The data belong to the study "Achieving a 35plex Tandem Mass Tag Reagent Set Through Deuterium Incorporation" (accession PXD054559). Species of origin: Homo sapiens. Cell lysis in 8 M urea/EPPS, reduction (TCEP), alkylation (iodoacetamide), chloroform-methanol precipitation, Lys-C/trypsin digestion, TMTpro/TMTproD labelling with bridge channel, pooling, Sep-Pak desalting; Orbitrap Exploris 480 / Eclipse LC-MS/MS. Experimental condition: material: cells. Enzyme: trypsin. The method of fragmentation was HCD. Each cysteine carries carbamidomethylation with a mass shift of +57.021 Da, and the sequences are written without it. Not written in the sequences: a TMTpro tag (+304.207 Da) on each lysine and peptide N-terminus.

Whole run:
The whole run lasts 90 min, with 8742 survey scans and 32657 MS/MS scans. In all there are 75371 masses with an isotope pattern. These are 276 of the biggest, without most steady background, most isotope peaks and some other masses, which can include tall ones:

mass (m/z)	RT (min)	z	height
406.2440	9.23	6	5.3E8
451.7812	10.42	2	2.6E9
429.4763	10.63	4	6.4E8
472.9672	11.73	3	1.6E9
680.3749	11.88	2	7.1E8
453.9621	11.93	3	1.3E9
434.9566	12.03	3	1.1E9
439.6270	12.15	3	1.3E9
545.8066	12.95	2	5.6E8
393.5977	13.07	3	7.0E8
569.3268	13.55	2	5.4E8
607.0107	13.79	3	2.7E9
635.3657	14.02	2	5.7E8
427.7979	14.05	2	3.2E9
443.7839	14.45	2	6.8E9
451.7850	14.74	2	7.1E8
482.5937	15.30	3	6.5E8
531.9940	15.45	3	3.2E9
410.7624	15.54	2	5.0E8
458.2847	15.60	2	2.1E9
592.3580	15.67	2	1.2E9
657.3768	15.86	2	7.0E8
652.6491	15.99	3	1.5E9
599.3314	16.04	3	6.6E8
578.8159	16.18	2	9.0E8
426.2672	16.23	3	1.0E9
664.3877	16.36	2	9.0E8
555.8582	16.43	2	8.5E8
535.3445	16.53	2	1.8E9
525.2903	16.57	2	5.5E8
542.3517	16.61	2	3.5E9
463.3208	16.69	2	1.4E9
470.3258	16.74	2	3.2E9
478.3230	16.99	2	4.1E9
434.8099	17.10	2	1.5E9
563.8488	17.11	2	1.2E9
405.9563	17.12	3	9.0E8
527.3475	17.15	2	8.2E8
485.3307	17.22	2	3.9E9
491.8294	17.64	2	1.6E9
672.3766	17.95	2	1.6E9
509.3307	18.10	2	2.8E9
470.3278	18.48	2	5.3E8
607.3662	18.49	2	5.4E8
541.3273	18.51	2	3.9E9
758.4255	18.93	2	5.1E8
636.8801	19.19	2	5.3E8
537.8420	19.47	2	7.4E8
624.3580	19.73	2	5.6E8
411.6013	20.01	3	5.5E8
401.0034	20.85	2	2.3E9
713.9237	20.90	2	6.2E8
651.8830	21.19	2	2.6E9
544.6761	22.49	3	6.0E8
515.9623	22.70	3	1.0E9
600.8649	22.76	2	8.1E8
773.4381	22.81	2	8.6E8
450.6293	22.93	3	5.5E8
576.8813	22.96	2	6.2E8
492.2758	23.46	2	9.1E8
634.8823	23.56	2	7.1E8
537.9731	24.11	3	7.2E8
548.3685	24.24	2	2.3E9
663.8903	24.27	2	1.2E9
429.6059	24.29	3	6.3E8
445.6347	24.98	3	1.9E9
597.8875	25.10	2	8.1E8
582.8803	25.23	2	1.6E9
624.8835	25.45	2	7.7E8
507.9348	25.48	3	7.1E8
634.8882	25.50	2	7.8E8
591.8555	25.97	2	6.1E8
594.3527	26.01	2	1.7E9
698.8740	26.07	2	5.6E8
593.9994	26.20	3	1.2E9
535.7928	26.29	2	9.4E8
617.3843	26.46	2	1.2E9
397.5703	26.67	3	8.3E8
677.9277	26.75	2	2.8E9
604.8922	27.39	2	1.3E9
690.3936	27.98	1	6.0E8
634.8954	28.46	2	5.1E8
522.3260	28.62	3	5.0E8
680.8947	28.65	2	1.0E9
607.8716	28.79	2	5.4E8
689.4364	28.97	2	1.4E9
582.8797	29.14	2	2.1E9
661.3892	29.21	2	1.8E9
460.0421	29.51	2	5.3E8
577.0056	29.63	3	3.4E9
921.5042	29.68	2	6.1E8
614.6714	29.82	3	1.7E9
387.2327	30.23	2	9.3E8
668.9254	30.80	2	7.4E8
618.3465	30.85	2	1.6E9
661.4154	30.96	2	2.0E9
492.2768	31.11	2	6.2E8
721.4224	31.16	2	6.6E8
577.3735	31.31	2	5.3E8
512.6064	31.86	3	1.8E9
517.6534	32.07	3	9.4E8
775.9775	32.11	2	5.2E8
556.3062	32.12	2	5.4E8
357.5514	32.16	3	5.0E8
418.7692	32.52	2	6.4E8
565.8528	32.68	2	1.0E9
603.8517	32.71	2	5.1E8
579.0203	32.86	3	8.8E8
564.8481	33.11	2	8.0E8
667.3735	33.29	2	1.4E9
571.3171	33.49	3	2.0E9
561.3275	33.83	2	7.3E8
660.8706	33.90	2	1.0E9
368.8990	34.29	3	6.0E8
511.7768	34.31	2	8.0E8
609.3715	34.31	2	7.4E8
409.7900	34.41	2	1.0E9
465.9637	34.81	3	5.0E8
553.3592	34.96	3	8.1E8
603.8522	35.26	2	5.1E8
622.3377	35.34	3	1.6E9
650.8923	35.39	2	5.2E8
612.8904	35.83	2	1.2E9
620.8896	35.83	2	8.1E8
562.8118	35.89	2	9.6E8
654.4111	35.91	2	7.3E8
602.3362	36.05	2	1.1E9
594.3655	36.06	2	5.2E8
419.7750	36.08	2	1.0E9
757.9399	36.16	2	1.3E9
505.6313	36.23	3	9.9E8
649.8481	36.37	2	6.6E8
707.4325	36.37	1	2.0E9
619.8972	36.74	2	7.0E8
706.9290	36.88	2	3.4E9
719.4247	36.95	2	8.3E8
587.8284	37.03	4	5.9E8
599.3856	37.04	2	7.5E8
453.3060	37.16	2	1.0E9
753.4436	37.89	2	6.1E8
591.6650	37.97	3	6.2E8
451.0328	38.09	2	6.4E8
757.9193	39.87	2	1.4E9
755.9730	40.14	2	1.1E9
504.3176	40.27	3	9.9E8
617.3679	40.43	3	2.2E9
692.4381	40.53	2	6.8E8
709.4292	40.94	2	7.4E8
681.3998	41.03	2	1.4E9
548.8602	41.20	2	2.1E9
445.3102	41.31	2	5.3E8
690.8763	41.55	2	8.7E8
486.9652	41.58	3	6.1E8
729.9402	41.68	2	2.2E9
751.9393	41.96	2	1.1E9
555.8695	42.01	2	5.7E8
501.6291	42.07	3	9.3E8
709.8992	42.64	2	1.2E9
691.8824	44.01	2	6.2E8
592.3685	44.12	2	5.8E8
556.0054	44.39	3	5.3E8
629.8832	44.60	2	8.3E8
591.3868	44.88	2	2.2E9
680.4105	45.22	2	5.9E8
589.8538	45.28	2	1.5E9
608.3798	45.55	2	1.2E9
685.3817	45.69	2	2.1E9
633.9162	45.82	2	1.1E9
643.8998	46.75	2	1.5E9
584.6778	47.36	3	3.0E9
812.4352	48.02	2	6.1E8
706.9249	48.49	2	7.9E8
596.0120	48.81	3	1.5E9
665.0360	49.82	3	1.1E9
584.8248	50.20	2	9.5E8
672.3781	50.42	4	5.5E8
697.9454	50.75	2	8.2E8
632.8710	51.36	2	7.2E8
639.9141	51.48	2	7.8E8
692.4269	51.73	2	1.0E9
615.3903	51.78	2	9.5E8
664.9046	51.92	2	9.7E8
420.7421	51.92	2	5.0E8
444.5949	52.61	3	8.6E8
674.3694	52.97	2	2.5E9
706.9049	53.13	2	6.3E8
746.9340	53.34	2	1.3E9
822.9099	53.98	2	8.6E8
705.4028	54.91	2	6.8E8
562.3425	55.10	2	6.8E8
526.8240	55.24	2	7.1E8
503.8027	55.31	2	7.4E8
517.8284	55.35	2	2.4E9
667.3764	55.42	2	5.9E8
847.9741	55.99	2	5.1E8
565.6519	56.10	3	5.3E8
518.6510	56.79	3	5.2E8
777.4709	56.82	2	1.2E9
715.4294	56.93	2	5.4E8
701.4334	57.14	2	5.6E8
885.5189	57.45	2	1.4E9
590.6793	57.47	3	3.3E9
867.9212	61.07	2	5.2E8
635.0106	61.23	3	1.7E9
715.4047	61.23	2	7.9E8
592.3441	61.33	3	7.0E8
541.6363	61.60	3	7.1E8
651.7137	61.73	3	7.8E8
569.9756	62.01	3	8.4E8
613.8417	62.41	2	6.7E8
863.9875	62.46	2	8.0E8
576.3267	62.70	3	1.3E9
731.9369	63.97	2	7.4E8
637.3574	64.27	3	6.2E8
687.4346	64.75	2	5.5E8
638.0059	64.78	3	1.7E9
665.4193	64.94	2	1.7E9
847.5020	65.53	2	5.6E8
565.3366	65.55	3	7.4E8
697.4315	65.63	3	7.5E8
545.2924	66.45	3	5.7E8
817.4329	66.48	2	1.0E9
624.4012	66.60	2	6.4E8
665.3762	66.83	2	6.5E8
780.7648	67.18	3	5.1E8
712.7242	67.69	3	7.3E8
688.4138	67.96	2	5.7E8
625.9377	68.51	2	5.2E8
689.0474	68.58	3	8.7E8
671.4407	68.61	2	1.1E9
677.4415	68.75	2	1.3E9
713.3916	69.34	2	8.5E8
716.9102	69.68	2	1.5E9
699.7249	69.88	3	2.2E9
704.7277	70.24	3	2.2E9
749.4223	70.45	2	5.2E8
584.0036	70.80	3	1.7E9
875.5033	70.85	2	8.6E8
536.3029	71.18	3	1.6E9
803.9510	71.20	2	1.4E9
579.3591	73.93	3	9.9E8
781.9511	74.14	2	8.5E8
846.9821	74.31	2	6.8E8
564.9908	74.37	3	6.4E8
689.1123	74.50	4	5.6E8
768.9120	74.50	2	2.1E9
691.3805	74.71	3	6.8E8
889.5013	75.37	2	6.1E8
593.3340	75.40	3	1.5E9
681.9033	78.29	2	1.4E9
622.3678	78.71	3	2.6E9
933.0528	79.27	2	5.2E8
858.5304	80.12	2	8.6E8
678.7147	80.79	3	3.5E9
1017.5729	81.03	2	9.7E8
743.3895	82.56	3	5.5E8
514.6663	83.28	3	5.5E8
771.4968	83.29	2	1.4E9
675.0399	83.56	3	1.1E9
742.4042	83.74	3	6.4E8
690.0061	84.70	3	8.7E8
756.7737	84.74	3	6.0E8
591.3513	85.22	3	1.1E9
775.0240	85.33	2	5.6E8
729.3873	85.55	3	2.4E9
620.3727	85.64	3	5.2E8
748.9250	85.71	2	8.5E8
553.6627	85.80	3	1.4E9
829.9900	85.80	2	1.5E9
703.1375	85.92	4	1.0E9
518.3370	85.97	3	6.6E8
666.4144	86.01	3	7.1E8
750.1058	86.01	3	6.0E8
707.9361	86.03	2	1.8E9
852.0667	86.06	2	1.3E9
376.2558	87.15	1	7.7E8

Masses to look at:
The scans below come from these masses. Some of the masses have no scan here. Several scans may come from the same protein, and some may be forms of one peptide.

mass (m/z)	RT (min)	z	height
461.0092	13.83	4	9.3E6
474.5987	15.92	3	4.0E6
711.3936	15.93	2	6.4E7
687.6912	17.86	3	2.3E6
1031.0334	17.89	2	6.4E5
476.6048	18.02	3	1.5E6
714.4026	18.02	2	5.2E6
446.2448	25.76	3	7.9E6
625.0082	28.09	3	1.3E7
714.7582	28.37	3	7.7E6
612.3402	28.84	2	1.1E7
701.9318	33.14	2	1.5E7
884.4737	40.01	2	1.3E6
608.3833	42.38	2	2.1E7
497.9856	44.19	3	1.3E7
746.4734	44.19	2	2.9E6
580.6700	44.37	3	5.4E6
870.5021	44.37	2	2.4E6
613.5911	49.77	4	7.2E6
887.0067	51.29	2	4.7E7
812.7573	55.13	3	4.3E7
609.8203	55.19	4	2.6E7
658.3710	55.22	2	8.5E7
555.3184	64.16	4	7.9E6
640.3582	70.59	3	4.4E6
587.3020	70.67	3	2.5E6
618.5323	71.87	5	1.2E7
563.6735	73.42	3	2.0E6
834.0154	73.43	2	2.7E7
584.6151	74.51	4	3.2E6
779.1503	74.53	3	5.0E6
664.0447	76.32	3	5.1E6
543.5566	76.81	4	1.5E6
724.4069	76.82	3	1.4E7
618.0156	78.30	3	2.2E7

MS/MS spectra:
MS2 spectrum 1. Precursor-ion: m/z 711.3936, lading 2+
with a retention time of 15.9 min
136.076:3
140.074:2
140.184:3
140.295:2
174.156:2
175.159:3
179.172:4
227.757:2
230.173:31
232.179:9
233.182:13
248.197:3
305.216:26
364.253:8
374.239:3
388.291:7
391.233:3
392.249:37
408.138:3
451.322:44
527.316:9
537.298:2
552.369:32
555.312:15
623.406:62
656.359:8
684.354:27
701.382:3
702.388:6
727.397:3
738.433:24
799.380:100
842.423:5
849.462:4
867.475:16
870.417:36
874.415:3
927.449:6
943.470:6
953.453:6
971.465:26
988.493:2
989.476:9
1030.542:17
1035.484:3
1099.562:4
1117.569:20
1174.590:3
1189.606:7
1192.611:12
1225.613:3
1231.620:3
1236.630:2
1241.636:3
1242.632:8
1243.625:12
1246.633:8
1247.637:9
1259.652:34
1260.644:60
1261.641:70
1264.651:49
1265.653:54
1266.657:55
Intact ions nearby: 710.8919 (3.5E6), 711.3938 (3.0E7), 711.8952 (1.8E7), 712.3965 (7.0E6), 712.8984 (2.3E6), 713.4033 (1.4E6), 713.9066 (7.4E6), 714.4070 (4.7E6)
Match: SYEDATK (99%)
Annotation:
y1	451.322
y2	552.369
y3	623.406
y4	738.433
y5	867.475
y6	1030.542
b1	392.249
b2	555.312
b3	684.354
b4	799.380
b5	870.417
b6	971.465
y5-H2O	849.462
b2-H2O	537.298
b6-H2O	953.453
a1	364.253
a2	527.316
a3	656.359
a5	842.423
a6	943.470
prec-H2O^2	702.388
internal YED	408.138
imm Y	136.076
whole tag	305.216

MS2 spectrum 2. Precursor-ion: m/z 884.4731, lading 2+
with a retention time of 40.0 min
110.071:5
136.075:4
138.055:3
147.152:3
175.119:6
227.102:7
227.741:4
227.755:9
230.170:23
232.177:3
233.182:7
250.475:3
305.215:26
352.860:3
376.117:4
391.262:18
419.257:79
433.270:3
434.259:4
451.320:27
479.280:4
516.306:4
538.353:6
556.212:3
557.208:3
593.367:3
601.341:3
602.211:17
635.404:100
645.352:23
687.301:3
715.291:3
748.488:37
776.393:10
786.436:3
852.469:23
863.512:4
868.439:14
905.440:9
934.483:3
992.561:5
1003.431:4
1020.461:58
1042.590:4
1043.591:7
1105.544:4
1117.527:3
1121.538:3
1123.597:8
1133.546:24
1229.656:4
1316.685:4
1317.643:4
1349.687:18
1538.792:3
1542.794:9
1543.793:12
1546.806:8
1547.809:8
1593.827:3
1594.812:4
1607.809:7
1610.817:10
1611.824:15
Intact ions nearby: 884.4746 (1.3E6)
Match: NPEMEDLPSK (99%)
Annotation:
y1	451.320
y2	538.353
y3	635.404
y4	748.488
y5	863.512
y6	992.561
y7	1123.597
y9	1349.687
b1	419.257
b2	516.306
b3	645.352
b4	776.393
b5	905.440
b6	1020.461
b7	1133.546
b9	1317.643
b6-NH3	1003.431
a1	391.262
a7	1105.544
internal PE	227.102
internal MED	376.117
internal PEMED	602.211
internal PEMEDL	715.291
whole tag	305.215

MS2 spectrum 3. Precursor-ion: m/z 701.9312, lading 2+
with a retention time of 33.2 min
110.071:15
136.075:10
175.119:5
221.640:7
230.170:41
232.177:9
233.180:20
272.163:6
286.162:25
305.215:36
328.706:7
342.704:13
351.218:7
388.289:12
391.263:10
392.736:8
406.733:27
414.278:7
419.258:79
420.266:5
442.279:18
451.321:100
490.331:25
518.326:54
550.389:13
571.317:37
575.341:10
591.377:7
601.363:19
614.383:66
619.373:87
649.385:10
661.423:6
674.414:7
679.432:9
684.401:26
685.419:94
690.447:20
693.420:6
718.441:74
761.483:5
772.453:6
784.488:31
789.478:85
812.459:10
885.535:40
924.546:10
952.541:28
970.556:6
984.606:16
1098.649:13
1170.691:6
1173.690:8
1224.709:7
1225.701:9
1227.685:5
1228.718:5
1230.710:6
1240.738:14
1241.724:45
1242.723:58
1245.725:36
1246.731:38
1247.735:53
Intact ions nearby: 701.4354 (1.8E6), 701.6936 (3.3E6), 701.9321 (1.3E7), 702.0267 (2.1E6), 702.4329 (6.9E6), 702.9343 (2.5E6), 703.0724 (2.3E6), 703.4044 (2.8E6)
Match: NVTVAYK (99%)
Annotation:
y1	451.321
y2	614.383
y3	685.419
y4	784.488
y5	885.535
y6	984.606
b1	419.258
b2	518.326
b3	619.373
b4	718.441
b5	789.478
b6	952.541
b3-H2O	601.363
b5-NH3	772.453
a1	391.263
a2	490.331
a3	591.377
a4	690.447
a5	761.483
a6	924.546
prec-NH3^2	693.420
imm Y	136.075
whole tag	305.215

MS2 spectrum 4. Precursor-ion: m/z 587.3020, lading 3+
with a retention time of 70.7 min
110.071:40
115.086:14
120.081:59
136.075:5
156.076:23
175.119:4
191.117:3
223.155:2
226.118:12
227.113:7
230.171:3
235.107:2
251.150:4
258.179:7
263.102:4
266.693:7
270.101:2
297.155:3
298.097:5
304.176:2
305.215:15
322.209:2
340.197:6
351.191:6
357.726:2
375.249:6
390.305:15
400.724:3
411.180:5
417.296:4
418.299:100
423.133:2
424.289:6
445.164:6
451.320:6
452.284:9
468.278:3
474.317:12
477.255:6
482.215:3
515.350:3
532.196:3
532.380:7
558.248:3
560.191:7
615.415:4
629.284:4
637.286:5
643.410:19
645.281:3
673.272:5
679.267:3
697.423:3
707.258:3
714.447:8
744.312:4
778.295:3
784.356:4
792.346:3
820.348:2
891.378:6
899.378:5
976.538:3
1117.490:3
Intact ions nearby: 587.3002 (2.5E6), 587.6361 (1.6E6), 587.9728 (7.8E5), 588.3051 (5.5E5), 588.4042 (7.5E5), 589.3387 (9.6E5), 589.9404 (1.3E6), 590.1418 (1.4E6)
Match: LPQAFDFCHLAH (99%)
Annotation:
y1	156.076
y2	227.113
y3	340.197
y4	477.255
y5	637.286
y6	784.356
y7	899.378
y9	1117.490
b1	418.299
b2	515.350
b3	643.410
b4	714.447
b6	976.538
b4-NH3	697.423
a1	390.305
a3	615.415
internal HL-CO	223.155
internal PQ	226.118
internal FD-CO	235.107
internal HL	251.150
internal FD	263.102
internal CH-CO	270.101
internal PQA	297.155
internal CH	298.097
internal CHL	411.180
internal DFC	423.133
internal FCH	445.164
internal CHLA	482.215
internal FCHL	558.248
internal DFCH	560.191
imm H	110.071
imm F	120.081
whole tag	305.215

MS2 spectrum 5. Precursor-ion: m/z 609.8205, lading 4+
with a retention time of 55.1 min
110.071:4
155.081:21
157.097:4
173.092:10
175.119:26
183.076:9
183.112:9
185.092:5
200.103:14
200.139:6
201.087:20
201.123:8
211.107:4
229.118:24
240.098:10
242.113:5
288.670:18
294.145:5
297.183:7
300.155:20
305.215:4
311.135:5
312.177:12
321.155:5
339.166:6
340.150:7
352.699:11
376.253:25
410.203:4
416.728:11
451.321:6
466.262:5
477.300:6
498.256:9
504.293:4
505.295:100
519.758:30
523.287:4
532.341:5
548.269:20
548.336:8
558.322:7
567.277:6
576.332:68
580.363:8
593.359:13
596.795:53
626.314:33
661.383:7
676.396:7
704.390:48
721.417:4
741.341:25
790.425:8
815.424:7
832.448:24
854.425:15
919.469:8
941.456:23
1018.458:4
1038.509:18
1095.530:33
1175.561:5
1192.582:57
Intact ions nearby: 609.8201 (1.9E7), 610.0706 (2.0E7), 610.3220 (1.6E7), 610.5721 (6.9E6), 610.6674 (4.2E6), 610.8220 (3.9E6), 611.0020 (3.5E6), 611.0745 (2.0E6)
Match: AEAQQVEALPGPSLDQWHR (99%)
Annotation:
y1	175.119
y2	312.177
y3	498.256
y4	626.314
y5	741.341
y6	854.425
y7	941.456
y8	1038.509
y8^2	519.758
y9	1095.530
y9^2	548.269
y10	1192.582
y10^2	596.795
b1	376.253
b2	505.295
b3	576.332
b4	704.390
b5	832.448
y10-NH3	1175.561
b3-H2O	558.322
b5-NH3	815.424
a2	477.300
a3	548.336
a4	676.396
internal PG	155.081
internal PS-CO	157.097
internal EA-CO	173.092
internal EA-H2O	183.076
internal SL-H2O	183.112
internal PS	185.092
internal AQ	200.103
internal EA	201.087
internal SL	201.123
internal VE-H2O	211.107
internal VE	229.118
internal GPS	242.113
internal VEA	300.155
internal PGPS	339.166
internal PGPSLD	567.277
imm H	110.071
whole tag	305.215

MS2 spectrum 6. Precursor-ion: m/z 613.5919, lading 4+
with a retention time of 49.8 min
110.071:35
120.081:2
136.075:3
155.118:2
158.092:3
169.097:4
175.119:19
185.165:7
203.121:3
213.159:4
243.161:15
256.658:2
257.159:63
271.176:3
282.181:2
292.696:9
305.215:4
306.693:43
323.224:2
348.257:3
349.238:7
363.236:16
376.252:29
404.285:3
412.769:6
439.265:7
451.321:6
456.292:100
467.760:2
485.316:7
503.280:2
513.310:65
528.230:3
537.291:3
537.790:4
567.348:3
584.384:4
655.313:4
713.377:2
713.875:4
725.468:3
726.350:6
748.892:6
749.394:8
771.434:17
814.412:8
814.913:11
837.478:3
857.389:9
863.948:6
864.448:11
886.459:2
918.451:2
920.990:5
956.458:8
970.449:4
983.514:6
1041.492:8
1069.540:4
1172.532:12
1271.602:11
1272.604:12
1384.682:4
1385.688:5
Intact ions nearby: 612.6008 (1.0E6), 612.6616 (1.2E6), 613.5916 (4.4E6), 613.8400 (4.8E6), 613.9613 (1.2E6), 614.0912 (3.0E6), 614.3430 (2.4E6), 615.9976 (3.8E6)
Match: AHVIVMAATNRPN(+0.98)SIDPALR (98%)
Annotation:
y1	175.119
y4	456.292
y7	771.434
y8	886.459
y9	983.514
y13^2	713.377
y14^2	748.892
y15^2	814.412
y16^2	863.948
b1	376.252
b2	513.310
b2^2	257.159
b3^2	306.693
b4	725.468
b4^2	363.236
b5^2	412.769
y1-NH3	158.092
y2-NH3	271.176
y4-NH3	439.265
a1	348.257
a2	485.316
a3	584.384
internal PA	169.097
internal VI-CO	185.165
internal VI	213.159
internal PAL	282.181
internal PN(+0.98)SID	528.230
imm H	110.071
whole tag	305.215
y13^2+i	713.875
y14^2+i	749.394
y15^2+i	814.913
y16^2+i	864.448

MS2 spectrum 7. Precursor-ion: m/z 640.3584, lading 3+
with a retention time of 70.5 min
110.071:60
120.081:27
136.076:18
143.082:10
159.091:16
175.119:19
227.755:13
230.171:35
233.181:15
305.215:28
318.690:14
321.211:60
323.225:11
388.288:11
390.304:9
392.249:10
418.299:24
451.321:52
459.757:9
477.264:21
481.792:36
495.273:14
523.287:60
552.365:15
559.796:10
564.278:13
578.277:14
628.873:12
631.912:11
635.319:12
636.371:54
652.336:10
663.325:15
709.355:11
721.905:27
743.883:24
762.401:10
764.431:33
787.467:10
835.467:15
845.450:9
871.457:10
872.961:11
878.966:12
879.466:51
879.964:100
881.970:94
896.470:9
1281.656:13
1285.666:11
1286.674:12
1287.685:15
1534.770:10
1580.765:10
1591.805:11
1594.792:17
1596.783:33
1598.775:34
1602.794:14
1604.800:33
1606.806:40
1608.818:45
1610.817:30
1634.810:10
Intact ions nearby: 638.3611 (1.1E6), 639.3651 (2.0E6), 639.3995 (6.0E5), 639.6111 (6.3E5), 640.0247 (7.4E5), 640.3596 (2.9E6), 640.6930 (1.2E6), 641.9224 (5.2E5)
Match: GDGEVLEEIVTK and a sodium ion in place of a proton (+21.982 Da), position not fixed by the fragments (40%); alternatively something else (60%)
Annotation:
y1	451.321
y2	552.365
y8^2	628.873
y10^2	721.905
b2	477.264
b4	663.325
b5	762.401
whole tag	305.215

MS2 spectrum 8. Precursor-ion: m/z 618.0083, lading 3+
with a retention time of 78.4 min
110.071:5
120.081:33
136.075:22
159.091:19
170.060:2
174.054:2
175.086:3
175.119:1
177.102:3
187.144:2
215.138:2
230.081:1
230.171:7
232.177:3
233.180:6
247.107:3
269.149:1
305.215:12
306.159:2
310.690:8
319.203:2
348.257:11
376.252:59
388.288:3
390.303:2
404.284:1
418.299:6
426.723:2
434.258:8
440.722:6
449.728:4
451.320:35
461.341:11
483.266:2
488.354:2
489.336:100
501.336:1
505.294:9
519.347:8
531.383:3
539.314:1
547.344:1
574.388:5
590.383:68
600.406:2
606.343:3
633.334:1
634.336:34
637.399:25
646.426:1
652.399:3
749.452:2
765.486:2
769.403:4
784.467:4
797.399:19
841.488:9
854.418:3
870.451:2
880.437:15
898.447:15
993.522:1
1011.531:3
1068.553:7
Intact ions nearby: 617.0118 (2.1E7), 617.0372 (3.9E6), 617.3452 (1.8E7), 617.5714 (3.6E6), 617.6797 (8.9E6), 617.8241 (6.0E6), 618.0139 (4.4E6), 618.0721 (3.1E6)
Match: EAEYTLGFWK (99%)
Annotation:
y1	451.320
y2	637.399
y2^2	319.203
y3	784.467
y4	841.488
b1	434.258
b2	505.294
b3	634.336
b4	797.399
b5	898.447
b6	1011.531
b7	1068.553
y2-NH3^2	310.690
b5-H2O	880.437
b6-H2O	993.522
a3	606.343
a4	769.403
a5	870.451
internal TL-CO	187.144
internal TL	215.138
imm F	120.081
imm Y	136.075
imm W	159.091
whole tag	305.215

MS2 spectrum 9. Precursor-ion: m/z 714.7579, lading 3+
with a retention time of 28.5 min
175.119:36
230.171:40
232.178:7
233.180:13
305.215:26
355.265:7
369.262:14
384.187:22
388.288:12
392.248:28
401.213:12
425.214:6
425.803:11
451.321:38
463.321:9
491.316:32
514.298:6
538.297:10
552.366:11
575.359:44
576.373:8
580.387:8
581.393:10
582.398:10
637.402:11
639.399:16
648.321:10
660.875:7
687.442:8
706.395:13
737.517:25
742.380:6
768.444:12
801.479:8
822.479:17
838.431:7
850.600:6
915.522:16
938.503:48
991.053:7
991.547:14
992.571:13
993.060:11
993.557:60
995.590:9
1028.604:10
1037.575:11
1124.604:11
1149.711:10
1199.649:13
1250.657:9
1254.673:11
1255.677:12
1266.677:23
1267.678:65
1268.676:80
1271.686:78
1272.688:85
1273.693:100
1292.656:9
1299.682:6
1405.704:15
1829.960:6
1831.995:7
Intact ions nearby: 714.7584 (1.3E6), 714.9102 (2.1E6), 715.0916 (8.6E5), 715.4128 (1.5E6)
Match: KLPSDPQESTK (99%)
Annotation:
y1	451.321
y2	552.366
y3	639.399
y4	768.444
y6	993.557
y9	1292.656
b1	737.517
b1^2	369.262
b2	850.600
b2^2	425.803
b5	1149.711
b5^2	575.359
whole tag	305.215

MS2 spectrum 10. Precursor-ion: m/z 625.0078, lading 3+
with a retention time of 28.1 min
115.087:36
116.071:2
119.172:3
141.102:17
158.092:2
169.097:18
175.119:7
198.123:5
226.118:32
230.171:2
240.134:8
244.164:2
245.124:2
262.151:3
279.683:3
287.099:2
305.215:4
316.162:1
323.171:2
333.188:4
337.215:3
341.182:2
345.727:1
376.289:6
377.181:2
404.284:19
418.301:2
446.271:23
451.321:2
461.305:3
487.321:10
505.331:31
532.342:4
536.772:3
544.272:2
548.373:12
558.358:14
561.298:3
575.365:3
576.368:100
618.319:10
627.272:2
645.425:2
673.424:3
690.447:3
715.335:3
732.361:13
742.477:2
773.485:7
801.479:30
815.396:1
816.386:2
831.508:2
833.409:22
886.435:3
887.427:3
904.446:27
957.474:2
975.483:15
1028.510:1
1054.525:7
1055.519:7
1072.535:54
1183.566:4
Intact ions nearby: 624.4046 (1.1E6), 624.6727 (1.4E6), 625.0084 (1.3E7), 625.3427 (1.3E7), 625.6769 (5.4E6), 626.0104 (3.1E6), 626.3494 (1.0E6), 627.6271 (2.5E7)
Match: VTAPQPAATNGDLASR (99%)
Annotation:
y1	175.119
y2	262.151
y3	333.188
y4	446.271
y5	561.298
y6	618.319
y7	732.361
y8	833.409
y9	904.446
y10	975.483
y11	1072.535
y11^2	536.772
b1	404.284
b2	505.331
b3	576.368
b4	673.424
b5	801.479
y1-NH3	158.092
y2-NH3	245.124
y3-NH3	316.162
y5-NH3	544.272
y7-NH3	715.335
y8-H2O	815.396
y8-NH3	816.386
y9-H2O	886.435
y9-NH3	887.427
y10-H2O	957.474
y11-H2O	1054.525
y11-NH3	1055.519
y12-NH3	1183.566
b2-H2O	487.321
b3-H2O	558.358
a1	376.289
a3	548.373
a4	645.425
a5	773.485
internal AP-CO	141.102
internal AP	169.097
internal PQ-CO	198.123
internal PQ	226.118
internal PAA	240.134
internal NGD	287.099
internal PQP	323.171
internal PAAT	341.182
whole tag	305.215

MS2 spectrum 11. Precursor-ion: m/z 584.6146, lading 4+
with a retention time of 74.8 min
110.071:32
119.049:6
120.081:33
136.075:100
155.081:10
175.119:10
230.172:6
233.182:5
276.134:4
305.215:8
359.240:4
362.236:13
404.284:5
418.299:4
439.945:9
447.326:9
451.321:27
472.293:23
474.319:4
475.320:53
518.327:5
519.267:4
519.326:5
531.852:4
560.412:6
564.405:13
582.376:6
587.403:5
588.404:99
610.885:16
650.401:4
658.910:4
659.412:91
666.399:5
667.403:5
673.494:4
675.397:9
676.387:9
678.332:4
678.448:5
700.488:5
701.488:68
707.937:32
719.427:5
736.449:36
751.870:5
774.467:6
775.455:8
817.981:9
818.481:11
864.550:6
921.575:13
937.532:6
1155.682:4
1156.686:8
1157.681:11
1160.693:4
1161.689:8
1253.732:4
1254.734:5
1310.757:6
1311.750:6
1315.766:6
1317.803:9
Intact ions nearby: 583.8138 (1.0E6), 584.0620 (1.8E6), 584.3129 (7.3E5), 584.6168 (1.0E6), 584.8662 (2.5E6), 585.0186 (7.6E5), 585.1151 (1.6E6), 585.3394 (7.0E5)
Match: GILLYGPPGTGKTLIAR (99%)
Annotation:
y1	175.119
y3	359.240
y7^2	531.852
y8^2	582.376
y9^2	610.885
y10^2	659.412
y10^3	439.945
y11^2	707.937
y11^3	472.293
y12^2	736.449
y13^2	817.981
b1	362.236
b2	475.320
b3	588.404
b4	701.488
b5	864.550
b6	921.575
y10-H2O^2	650.401
a2	447.326
a3	560.412
a4	673.494
internal GP	155.081
imm Y	136.075
whole tag	305.215
y13^2+i	818.481

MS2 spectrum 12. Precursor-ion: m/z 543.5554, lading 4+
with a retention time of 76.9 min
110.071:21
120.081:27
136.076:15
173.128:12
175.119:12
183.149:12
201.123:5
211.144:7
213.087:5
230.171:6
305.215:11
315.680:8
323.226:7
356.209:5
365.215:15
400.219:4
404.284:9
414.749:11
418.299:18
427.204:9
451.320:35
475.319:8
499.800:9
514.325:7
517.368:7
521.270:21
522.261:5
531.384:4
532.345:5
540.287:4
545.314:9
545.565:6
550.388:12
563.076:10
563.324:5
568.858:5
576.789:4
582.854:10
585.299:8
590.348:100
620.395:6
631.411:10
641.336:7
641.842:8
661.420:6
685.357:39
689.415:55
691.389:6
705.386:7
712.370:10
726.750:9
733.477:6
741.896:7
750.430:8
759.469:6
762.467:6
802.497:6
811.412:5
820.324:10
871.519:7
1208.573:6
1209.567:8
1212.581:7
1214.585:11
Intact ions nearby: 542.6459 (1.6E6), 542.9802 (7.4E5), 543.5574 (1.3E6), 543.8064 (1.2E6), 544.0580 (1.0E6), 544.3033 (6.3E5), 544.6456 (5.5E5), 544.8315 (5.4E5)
Match: LGDVISIQPCPDVK with a sodium ion in place of a proton (+21.982 Da) (unlocalised) (90%)
Annotation:
y1	451.320
y2	550.388
y6^2	521.270
y7^2	585.299
y8^2	641.842
y9^2	685.357
y10^2	741.896
b1	418.299
b2	475.319
b3	590.348
b4	689.415
b5	802.497
y7-NH3^2	576.789
b6-H2O	871.519
a4	661.420
internal IS-CO	173.128
internal IS	201.123
whole tag	305.215

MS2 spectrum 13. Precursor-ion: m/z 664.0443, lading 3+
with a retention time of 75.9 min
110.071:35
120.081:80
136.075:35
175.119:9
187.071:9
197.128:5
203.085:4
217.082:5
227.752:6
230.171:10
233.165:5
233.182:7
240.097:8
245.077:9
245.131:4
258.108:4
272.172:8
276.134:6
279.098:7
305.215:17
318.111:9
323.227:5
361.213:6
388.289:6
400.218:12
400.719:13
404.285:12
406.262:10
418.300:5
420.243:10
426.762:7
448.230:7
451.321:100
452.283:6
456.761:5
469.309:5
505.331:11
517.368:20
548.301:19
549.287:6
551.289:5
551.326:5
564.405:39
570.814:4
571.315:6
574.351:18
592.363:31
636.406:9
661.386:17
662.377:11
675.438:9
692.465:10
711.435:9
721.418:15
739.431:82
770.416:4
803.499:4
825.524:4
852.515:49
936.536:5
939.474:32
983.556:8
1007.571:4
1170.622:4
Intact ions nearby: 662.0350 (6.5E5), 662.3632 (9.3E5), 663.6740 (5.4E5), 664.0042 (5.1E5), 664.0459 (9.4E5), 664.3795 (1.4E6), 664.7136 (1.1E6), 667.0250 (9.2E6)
Match: TVSFIMADEQLK (99%)
Annotation:
y1	451.321
y2	564.405
y3	692.465
y5	936.536
y6	1007.571
b1	406.262
b2	505.331
b3	592.363
b4	739.431
b5	852.515
b6	983.556
y3-NH3	675.438
y4-H2O	803.499
b3-H2O	574.351
b4-H2O	721.418
a4	711.435
internal AD	187.071
internal MA	203.085
internal DE-CO	217.082
internal EQ-H2O	240.097
internal DE	245.077
internal IM	245.131
internal EQ	258.108
internal MAD	318.111
imm F	120.081
whole tag	305.215

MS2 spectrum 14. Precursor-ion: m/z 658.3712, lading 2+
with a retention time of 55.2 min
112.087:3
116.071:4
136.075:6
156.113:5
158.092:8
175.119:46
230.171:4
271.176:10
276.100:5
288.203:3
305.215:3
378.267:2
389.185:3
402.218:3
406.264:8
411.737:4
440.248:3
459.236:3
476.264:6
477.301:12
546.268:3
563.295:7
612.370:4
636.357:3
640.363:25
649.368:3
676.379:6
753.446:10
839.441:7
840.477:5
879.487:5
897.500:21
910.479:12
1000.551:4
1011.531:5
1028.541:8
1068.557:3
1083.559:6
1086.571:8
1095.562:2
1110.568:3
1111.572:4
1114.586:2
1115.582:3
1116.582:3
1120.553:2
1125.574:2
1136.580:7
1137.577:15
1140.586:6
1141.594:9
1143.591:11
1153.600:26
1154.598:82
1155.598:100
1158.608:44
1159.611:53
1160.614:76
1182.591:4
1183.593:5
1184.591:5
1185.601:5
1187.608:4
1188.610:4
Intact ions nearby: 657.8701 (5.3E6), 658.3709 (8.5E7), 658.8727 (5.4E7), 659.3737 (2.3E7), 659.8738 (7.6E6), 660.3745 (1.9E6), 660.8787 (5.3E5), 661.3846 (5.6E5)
Match: not identified

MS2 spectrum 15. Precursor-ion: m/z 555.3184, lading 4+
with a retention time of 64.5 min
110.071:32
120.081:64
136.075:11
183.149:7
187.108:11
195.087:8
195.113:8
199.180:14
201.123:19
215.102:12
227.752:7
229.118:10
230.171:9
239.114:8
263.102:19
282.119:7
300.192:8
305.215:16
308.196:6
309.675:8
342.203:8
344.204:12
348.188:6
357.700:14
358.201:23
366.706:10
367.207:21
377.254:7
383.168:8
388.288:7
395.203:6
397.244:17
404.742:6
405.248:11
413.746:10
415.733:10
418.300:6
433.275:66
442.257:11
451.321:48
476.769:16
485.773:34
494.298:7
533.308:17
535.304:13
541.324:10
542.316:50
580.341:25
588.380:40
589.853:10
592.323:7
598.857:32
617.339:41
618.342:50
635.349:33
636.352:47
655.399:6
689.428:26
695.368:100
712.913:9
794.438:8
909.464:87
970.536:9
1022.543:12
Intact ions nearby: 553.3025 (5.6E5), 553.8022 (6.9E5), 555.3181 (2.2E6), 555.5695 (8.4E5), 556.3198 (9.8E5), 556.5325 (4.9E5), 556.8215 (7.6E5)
Match: QFDVDILISGHTHK (99%)
Annotation:
y1	451.321
y2	588.380
y3	689.428
y4^2	413.746
y5^2	442.257
y6	970.536
y6^2	485.773
y7^2	542.316
y8^2	598.857
y9^2	655.399
y10^2	712.913
b1	433.275
b2	580.341
b3	695.368
b4	794.438
b5	909.464
b6	1022.543
y4-H2O^2	404.742
y6-H2O^2	476.769
y7-H2O^2	533.308
y8-H2O^2	589.853
internal DV-CO	187.108
internal GH	195.087
internal IS	201.123
internal DV	215.102
internal DI	229.118
internal HT	239.114
internal FD	263.102
internal SGH	282.119
internal DIL	342.203
internal SGHT	383.168
internal ISGH	395.203
imm H	110.071
imm F	120.081
whole tag	305.215

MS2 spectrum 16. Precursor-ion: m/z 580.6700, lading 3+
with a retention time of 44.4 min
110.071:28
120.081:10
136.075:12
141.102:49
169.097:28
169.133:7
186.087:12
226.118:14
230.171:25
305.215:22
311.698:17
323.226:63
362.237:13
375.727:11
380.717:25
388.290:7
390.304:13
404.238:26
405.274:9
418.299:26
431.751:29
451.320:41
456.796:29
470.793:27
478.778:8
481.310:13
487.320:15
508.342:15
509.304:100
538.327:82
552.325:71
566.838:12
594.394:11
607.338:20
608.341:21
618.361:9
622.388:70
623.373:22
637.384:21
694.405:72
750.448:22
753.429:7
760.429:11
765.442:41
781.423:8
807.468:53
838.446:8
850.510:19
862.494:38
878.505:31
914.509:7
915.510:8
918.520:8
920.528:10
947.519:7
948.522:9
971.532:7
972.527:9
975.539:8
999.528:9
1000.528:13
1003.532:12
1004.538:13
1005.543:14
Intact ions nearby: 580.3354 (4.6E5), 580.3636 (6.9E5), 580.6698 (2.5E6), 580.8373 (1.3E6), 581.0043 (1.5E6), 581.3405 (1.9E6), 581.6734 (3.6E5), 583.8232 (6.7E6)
Match: GFLQGAPAGGEK (99%)
Annotation:
y1	451.320
y3	637.384
y4	694.405
y5	765.442
y6	862.494
y6^2	431.751
b1	362.237
b2	509.304
b3	622.388
b4	750.448
b5	807.468
b6	878.505
a2	481.310
a3	594.394
a6	850.510
internal AP-CO	141.102
internal AP	169.097
internal QG	186.087
internal GAP	226.118
imm F	120.081
whole tag	305.215

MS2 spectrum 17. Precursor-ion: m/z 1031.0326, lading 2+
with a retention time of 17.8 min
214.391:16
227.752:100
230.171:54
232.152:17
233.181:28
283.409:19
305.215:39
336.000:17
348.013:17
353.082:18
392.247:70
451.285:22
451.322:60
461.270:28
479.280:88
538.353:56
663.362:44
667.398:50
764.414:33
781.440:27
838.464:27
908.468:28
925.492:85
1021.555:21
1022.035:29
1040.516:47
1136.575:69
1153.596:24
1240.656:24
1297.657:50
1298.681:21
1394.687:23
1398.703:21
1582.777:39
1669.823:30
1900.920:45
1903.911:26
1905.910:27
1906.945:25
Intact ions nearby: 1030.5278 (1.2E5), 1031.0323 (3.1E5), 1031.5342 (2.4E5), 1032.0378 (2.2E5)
Match: SSPSTGSLDSGNESK (99%)
Annotation:
y1	451.322
y2	538.353
y3	667.398
y4	781.440
y5	838.464
y6	925.492
y7	1040.516
y8	1153.596
y10	1297.657
y11	1398.703
y13	1582.777
y14	1669.823
b1	392.247
b2	479.280
b4	663.362
b5	764.414
b7	908.468
b8	1021.555
b9	1136.575
b12	1394.687
b2-H2O	461.270
a2	451.285
prec-H2O^2	1022.035
whole tag	305.215

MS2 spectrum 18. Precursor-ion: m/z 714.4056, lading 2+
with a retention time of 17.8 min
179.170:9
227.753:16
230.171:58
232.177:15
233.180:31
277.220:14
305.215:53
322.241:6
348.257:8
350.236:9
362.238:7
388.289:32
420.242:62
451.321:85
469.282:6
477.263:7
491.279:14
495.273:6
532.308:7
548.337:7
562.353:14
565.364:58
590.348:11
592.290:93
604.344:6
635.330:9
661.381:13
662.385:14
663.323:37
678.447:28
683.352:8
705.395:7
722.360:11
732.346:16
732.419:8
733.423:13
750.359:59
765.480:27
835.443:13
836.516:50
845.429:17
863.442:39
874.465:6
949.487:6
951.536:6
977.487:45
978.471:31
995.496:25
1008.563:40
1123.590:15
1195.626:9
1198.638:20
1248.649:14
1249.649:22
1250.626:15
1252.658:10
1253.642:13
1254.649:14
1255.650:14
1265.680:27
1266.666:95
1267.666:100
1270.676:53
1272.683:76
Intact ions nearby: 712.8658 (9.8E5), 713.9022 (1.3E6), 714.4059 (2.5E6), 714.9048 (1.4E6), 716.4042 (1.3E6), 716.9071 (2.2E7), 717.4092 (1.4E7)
Match: DGDASLNK (99%)
Annotation:
y1	451.321
y2	565.364
y3	678.447
y4	765.480
y5	836.516
y6	951.536
y7	1008.563
b1	420.242
b2	477.263
b3	592.290
b4	663.323
b5	750.359
b6	863.442
b7	977.487
y2-NH3	548.337
b5-H2O	732.346
b6-H2O	845.429
a4	635.330
a5	722.360
a6	835.443
a7	949.487
prec-H2O^2	705.395
whole tag	305.215

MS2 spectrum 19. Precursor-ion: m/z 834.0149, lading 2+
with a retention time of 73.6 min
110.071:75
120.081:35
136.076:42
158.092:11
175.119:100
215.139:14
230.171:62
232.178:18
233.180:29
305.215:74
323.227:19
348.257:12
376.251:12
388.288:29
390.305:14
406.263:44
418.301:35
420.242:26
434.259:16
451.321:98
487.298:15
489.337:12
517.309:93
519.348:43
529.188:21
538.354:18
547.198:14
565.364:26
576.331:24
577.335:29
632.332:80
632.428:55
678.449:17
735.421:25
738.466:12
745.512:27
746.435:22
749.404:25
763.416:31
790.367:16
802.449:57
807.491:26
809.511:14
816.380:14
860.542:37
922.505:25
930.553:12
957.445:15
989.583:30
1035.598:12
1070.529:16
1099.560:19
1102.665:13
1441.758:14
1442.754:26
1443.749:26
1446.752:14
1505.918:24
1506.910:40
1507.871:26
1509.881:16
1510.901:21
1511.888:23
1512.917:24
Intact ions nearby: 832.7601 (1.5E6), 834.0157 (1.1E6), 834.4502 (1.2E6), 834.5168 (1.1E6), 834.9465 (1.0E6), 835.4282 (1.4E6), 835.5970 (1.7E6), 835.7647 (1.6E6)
Match: TLLIDELNK (99%)
Annotation:
y1	451.321
y2	565.364
y3	678.449
y4	807.491
y5	922.505
y6	1035.598
b1	406.263
b2	519.348
b3	632.428
b4	745.512
b5	860.542
b6	989.583
b7	1102.665
whole tag	305.215

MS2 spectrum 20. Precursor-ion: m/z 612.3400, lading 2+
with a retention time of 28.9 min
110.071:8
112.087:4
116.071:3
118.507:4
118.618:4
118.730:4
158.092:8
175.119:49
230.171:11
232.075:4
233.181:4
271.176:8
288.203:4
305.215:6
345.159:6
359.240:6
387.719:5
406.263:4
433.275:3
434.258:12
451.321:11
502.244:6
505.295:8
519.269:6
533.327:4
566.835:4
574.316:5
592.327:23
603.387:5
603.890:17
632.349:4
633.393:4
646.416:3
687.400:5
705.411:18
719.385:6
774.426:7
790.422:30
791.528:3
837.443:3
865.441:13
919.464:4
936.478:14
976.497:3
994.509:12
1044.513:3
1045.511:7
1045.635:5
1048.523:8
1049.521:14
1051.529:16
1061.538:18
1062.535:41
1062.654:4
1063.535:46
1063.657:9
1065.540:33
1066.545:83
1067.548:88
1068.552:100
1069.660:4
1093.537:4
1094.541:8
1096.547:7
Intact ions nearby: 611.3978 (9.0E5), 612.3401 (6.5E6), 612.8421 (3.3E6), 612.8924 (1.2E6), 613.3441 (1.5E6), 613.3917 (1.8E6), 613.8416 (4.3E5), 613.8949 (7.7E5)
Match: EASICALR (99%)
Annotation:
y1	175.119
y2	288.203
y3	359.240
y4	519.269
y5	632.349
y6	719.385
y7	790.422
b1	434.258
b2	505.295
b3	592.327
b4	705.411
b5	865.441
b6	936.478
y1-NH3	158.092
y2-NH3	271.176
y4-NH3	502.244
b3-H2O	574.316
b4-H2O	687.400
a1	406.263
a5	837.443
internal ICA	345.159
imm R-NH3	112.087
whole tag	305.215

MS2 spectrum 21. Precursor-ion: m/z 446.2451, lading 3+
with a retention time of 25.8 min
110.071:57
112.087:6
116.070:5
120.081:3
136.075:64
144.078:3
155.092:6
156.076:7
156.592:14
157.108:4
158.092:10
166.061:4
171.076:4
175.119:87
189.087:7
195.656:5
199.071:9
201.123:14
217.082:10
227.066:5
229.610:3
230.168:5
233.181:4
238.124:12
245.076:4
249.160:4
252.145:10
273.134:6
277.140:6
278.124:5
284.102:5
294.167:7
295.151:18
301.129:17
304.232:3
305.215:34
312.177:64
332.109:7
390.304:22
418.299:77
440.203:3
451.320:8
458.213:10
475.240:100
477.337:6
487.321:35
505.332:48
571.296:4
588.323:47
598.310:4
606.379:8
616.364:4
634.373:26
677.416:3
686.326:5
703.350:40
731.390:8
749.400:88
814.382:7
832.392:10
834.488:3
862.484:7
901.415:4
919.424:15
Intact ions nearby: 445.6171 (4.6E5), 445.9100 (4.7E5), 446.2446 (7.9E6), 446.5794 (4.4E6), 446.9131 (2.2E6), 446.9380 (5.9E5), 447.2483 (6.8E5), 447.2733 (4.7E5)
Match: LSEDLYHR (99%)
Annotation:
y1	175.119
y2	312.177
y2^2	156.592
y3	475.240
y3^2	238.124
y4	588.323
y5	703.350
y6	832.392
y7	919.424
b1	418.299
b2	505.332
b3	634.373
b4	749.400
b5	862.484
y1-H2O	157.108
y1-NH3	158.092
y2-H2O	294.167
y2-NH3	295.151
y3-NH3	458.213
y3-NH3^2	229.610
y4-NH3	571.296
y5-NH3	686.326
y6-H2O	814.382
y7-H2O	901.415
b2-H2O	487.321
b3-H2O	616.364
b4-H2O	731.390
a1	390.304
a2	477.337
a3	606.379
a5	834.488
internal SE-CO	189.087
internal SE-H2O	199.071
internal SE	217.082
internal ED-H2O	227.066
internal ED	245.076
internal YH-CO	273.134
internal YH	301.129
internal SED	332.109
imm H	110.071
imm R-NH3	112.087
imm Y	136.075
whole tag	305.215

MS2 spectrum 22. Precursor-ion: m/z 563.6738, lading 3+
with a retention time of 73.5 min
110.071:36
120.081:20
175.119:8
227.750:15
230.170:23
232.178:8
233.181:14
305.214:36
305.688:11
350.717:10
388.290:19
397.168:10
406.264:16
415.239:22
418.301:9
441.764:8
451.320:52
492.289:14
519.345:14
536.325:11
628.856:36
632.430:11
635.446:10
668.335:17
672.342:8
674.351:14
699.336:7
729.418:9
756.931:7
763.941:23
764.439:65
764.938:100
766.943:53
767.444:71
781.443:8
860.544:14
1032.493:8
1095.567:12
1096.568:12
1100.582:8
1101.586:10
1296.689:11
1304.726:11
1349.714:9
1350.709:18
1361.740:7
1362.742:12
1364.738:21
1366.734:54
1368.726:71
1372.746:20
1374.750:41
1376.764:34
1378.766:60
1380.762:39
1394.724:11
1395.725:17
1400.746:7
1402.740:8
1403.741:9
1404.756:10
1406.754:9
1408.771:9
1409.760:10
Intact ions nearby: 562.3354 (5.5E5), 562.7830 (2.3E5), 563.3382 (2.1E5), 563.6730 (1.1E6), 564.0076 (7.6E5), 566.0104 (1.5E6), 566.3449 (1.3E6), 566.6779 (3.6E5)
Match: TLLIDELNK with a sodium ion in place of a proton (+21.982 Da); the site is not settled (40%); alternatively something else (60%)
Annotation:
y1	451.320
y4^2	415.239
b1	406.264
b2	519.345
b3	632.430
b5	860.544
whole tag	305.214

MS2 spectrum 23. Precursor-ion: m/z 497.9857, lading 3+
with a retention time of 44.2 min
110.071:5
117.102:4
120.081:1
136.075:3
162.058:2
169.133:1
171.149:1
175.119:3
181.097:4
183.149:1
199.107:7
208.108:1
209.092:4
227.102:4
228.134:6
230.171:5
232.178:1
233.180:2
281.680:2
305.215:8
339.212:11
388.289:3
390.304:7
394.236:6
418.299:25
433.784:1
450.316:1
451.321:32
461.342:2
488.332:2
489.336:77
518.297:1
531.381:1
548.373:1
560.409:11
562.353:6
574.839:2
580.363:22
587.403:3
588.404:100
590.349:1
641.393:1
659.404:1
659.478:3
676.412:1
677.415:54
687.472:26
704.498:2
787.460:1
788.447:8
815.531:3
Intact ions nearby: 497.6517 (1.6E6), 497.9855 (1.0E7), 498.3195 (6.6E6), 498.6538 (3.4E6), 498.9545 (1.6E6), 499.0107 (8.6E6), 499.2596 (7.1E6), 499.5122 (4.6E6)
Match: IAVVQPEK (99%)
Annotation:
y1	451.321
y2	580.363
y3	677.415
y3^2	339.212
b1	418.299
b2	489.336
b3	588.404
b4	687.472
b5	815.531
y2-H2O	562.353
y2-H2O^2	281.680
y3-H2O	659.404
y4-H2O	787.460
y4-NH3	788.447
y4-H2O^2	394.236
a1	390.304
a2	461.342
a3	560.409
a4	659.478
internal PE-CO	199.107
internal PE-H2O	209.092
internal PE	227.102
internal VQ	228.134
whole tag	305.215

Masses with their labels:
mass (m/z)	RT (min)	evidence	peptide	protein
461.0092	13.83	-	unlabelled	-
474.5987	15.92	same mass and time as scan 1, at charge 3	SYEDATK	RPA1
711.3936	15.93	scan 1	SYEDATK	RPA1
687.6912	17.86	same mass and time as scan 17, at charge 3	SSPSTGSLDSGNESK	ACAP2
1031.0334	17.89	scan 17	SSPSTGSLDSGNESK	ACAP2
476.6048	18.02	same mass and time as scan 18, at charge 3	DGDASLNK	ANLN
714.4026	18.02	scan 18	DGDASLNK	ANLN
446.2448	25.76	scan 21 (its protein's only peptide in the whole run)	LSEDLYHR	CHPF (rests on one peptide)
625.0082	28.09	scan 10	VTAPQPAATNGDLASR	ATP2C1
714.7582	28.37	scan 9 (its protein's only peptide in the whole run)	KLPSDPQESTK	BCORL1 (rests on one peptide)
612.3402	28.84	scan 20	EASICALR	NVL
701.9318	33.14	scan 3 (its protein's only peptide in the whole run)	NVTVAYK	TEX264 (rests on one peptide)
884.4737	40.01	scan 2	NPEMEDLPSK	NVL
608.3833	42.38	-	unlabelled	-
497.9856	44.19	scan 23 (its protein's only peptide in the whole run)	IAVVQPEK	SFMBT1 (or a close relative) (rests on one peptide)
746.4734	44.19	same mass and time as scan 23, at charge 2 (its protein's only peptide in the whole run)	IAVVQPEK	SFMBT1 (or a close relative) (rests on one peptide)
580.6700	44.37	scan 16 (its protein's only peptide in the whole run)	GFLQGAPAGGEK	TRPS1 (rests on one peptide)
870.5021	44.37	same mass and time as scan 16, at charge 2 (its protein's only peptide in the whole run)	GFLQGAPAGGEK	TRPS1 (rests on one peptide)
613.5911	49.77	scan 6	AHVIVMAATNRPN(+0.98)SIDPALR	VCP
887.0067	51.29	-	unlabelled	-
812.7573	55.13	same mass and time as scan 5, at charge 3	AEAQQVEALPGPSLDQWHR	ARL6IP4
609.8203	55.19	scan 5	AEAQQVEALPGPSLDQWHR	ARL6IP4
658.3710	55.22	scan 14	unlabelled	-
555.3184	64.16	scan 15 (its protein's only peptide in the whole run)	QFDVDILISGHTHK	VPS29 (rests on one peptide)
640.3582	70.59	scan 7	GDGEVLEEIVTK with a sodium ion in place of a proton (+21.982 Da) (unlocalised) (only a guess)	ARL6IP4, if the peptide is right
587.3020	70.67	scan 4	LPQAFDFCHLAH	NVL
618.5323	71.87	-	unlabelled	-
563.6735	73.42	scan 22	TLLIDELNK plus a sodium ion in place of a proton (+21.982 Da), site not determined (only a guess)	ANLN, if the peptide is right
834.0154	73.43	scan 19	TLLIDELNK	ANLN
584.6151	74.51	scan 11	GILLYGPPGTGKTLIAR	VCP
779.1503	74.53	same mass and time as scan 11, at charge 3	GILLYGPPGTGKTLIAR	VCP
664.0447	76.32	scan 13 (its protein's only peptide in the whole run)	TVSFIMADEQLK	TTI1 (rests on one peptide)
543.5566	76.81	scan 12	LGDVISIQPCPDVK plus a sodium ion in place of a proton (+21.982 Da), site not determined	VCP
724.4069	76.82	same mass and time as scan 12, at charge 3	LGDVISIQPCPDVK, carrying a sodium ion in place of a proton (+21.982 Da) at an undetermined site	VCP
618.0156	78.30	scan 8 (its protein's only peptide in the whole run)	EAEYTLGFWK	ALS2 (rests on one peptide)

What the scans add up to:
- Scans 2, 4 and 20: 3 peptides of Nuclear valosin-containing protein-like (NVL, O15381). These scans cover residues 453-464, 500-509 and 799-806 of its 856 residues.
- Scans 6, 11 and 12: 3 peptides of Transitional endoplasmic reticulum ATPase (VCP, P55072). These scans cover residues 96-109, 240-256 and 339-358 of its 806 residues.
- Scans 18 and 19: 2 peptides of Anillin (ANLN, Q9NQW6). These scans cover residues 264-271 and 771-779 of its 1124 residues. Scan 22 may belong here too.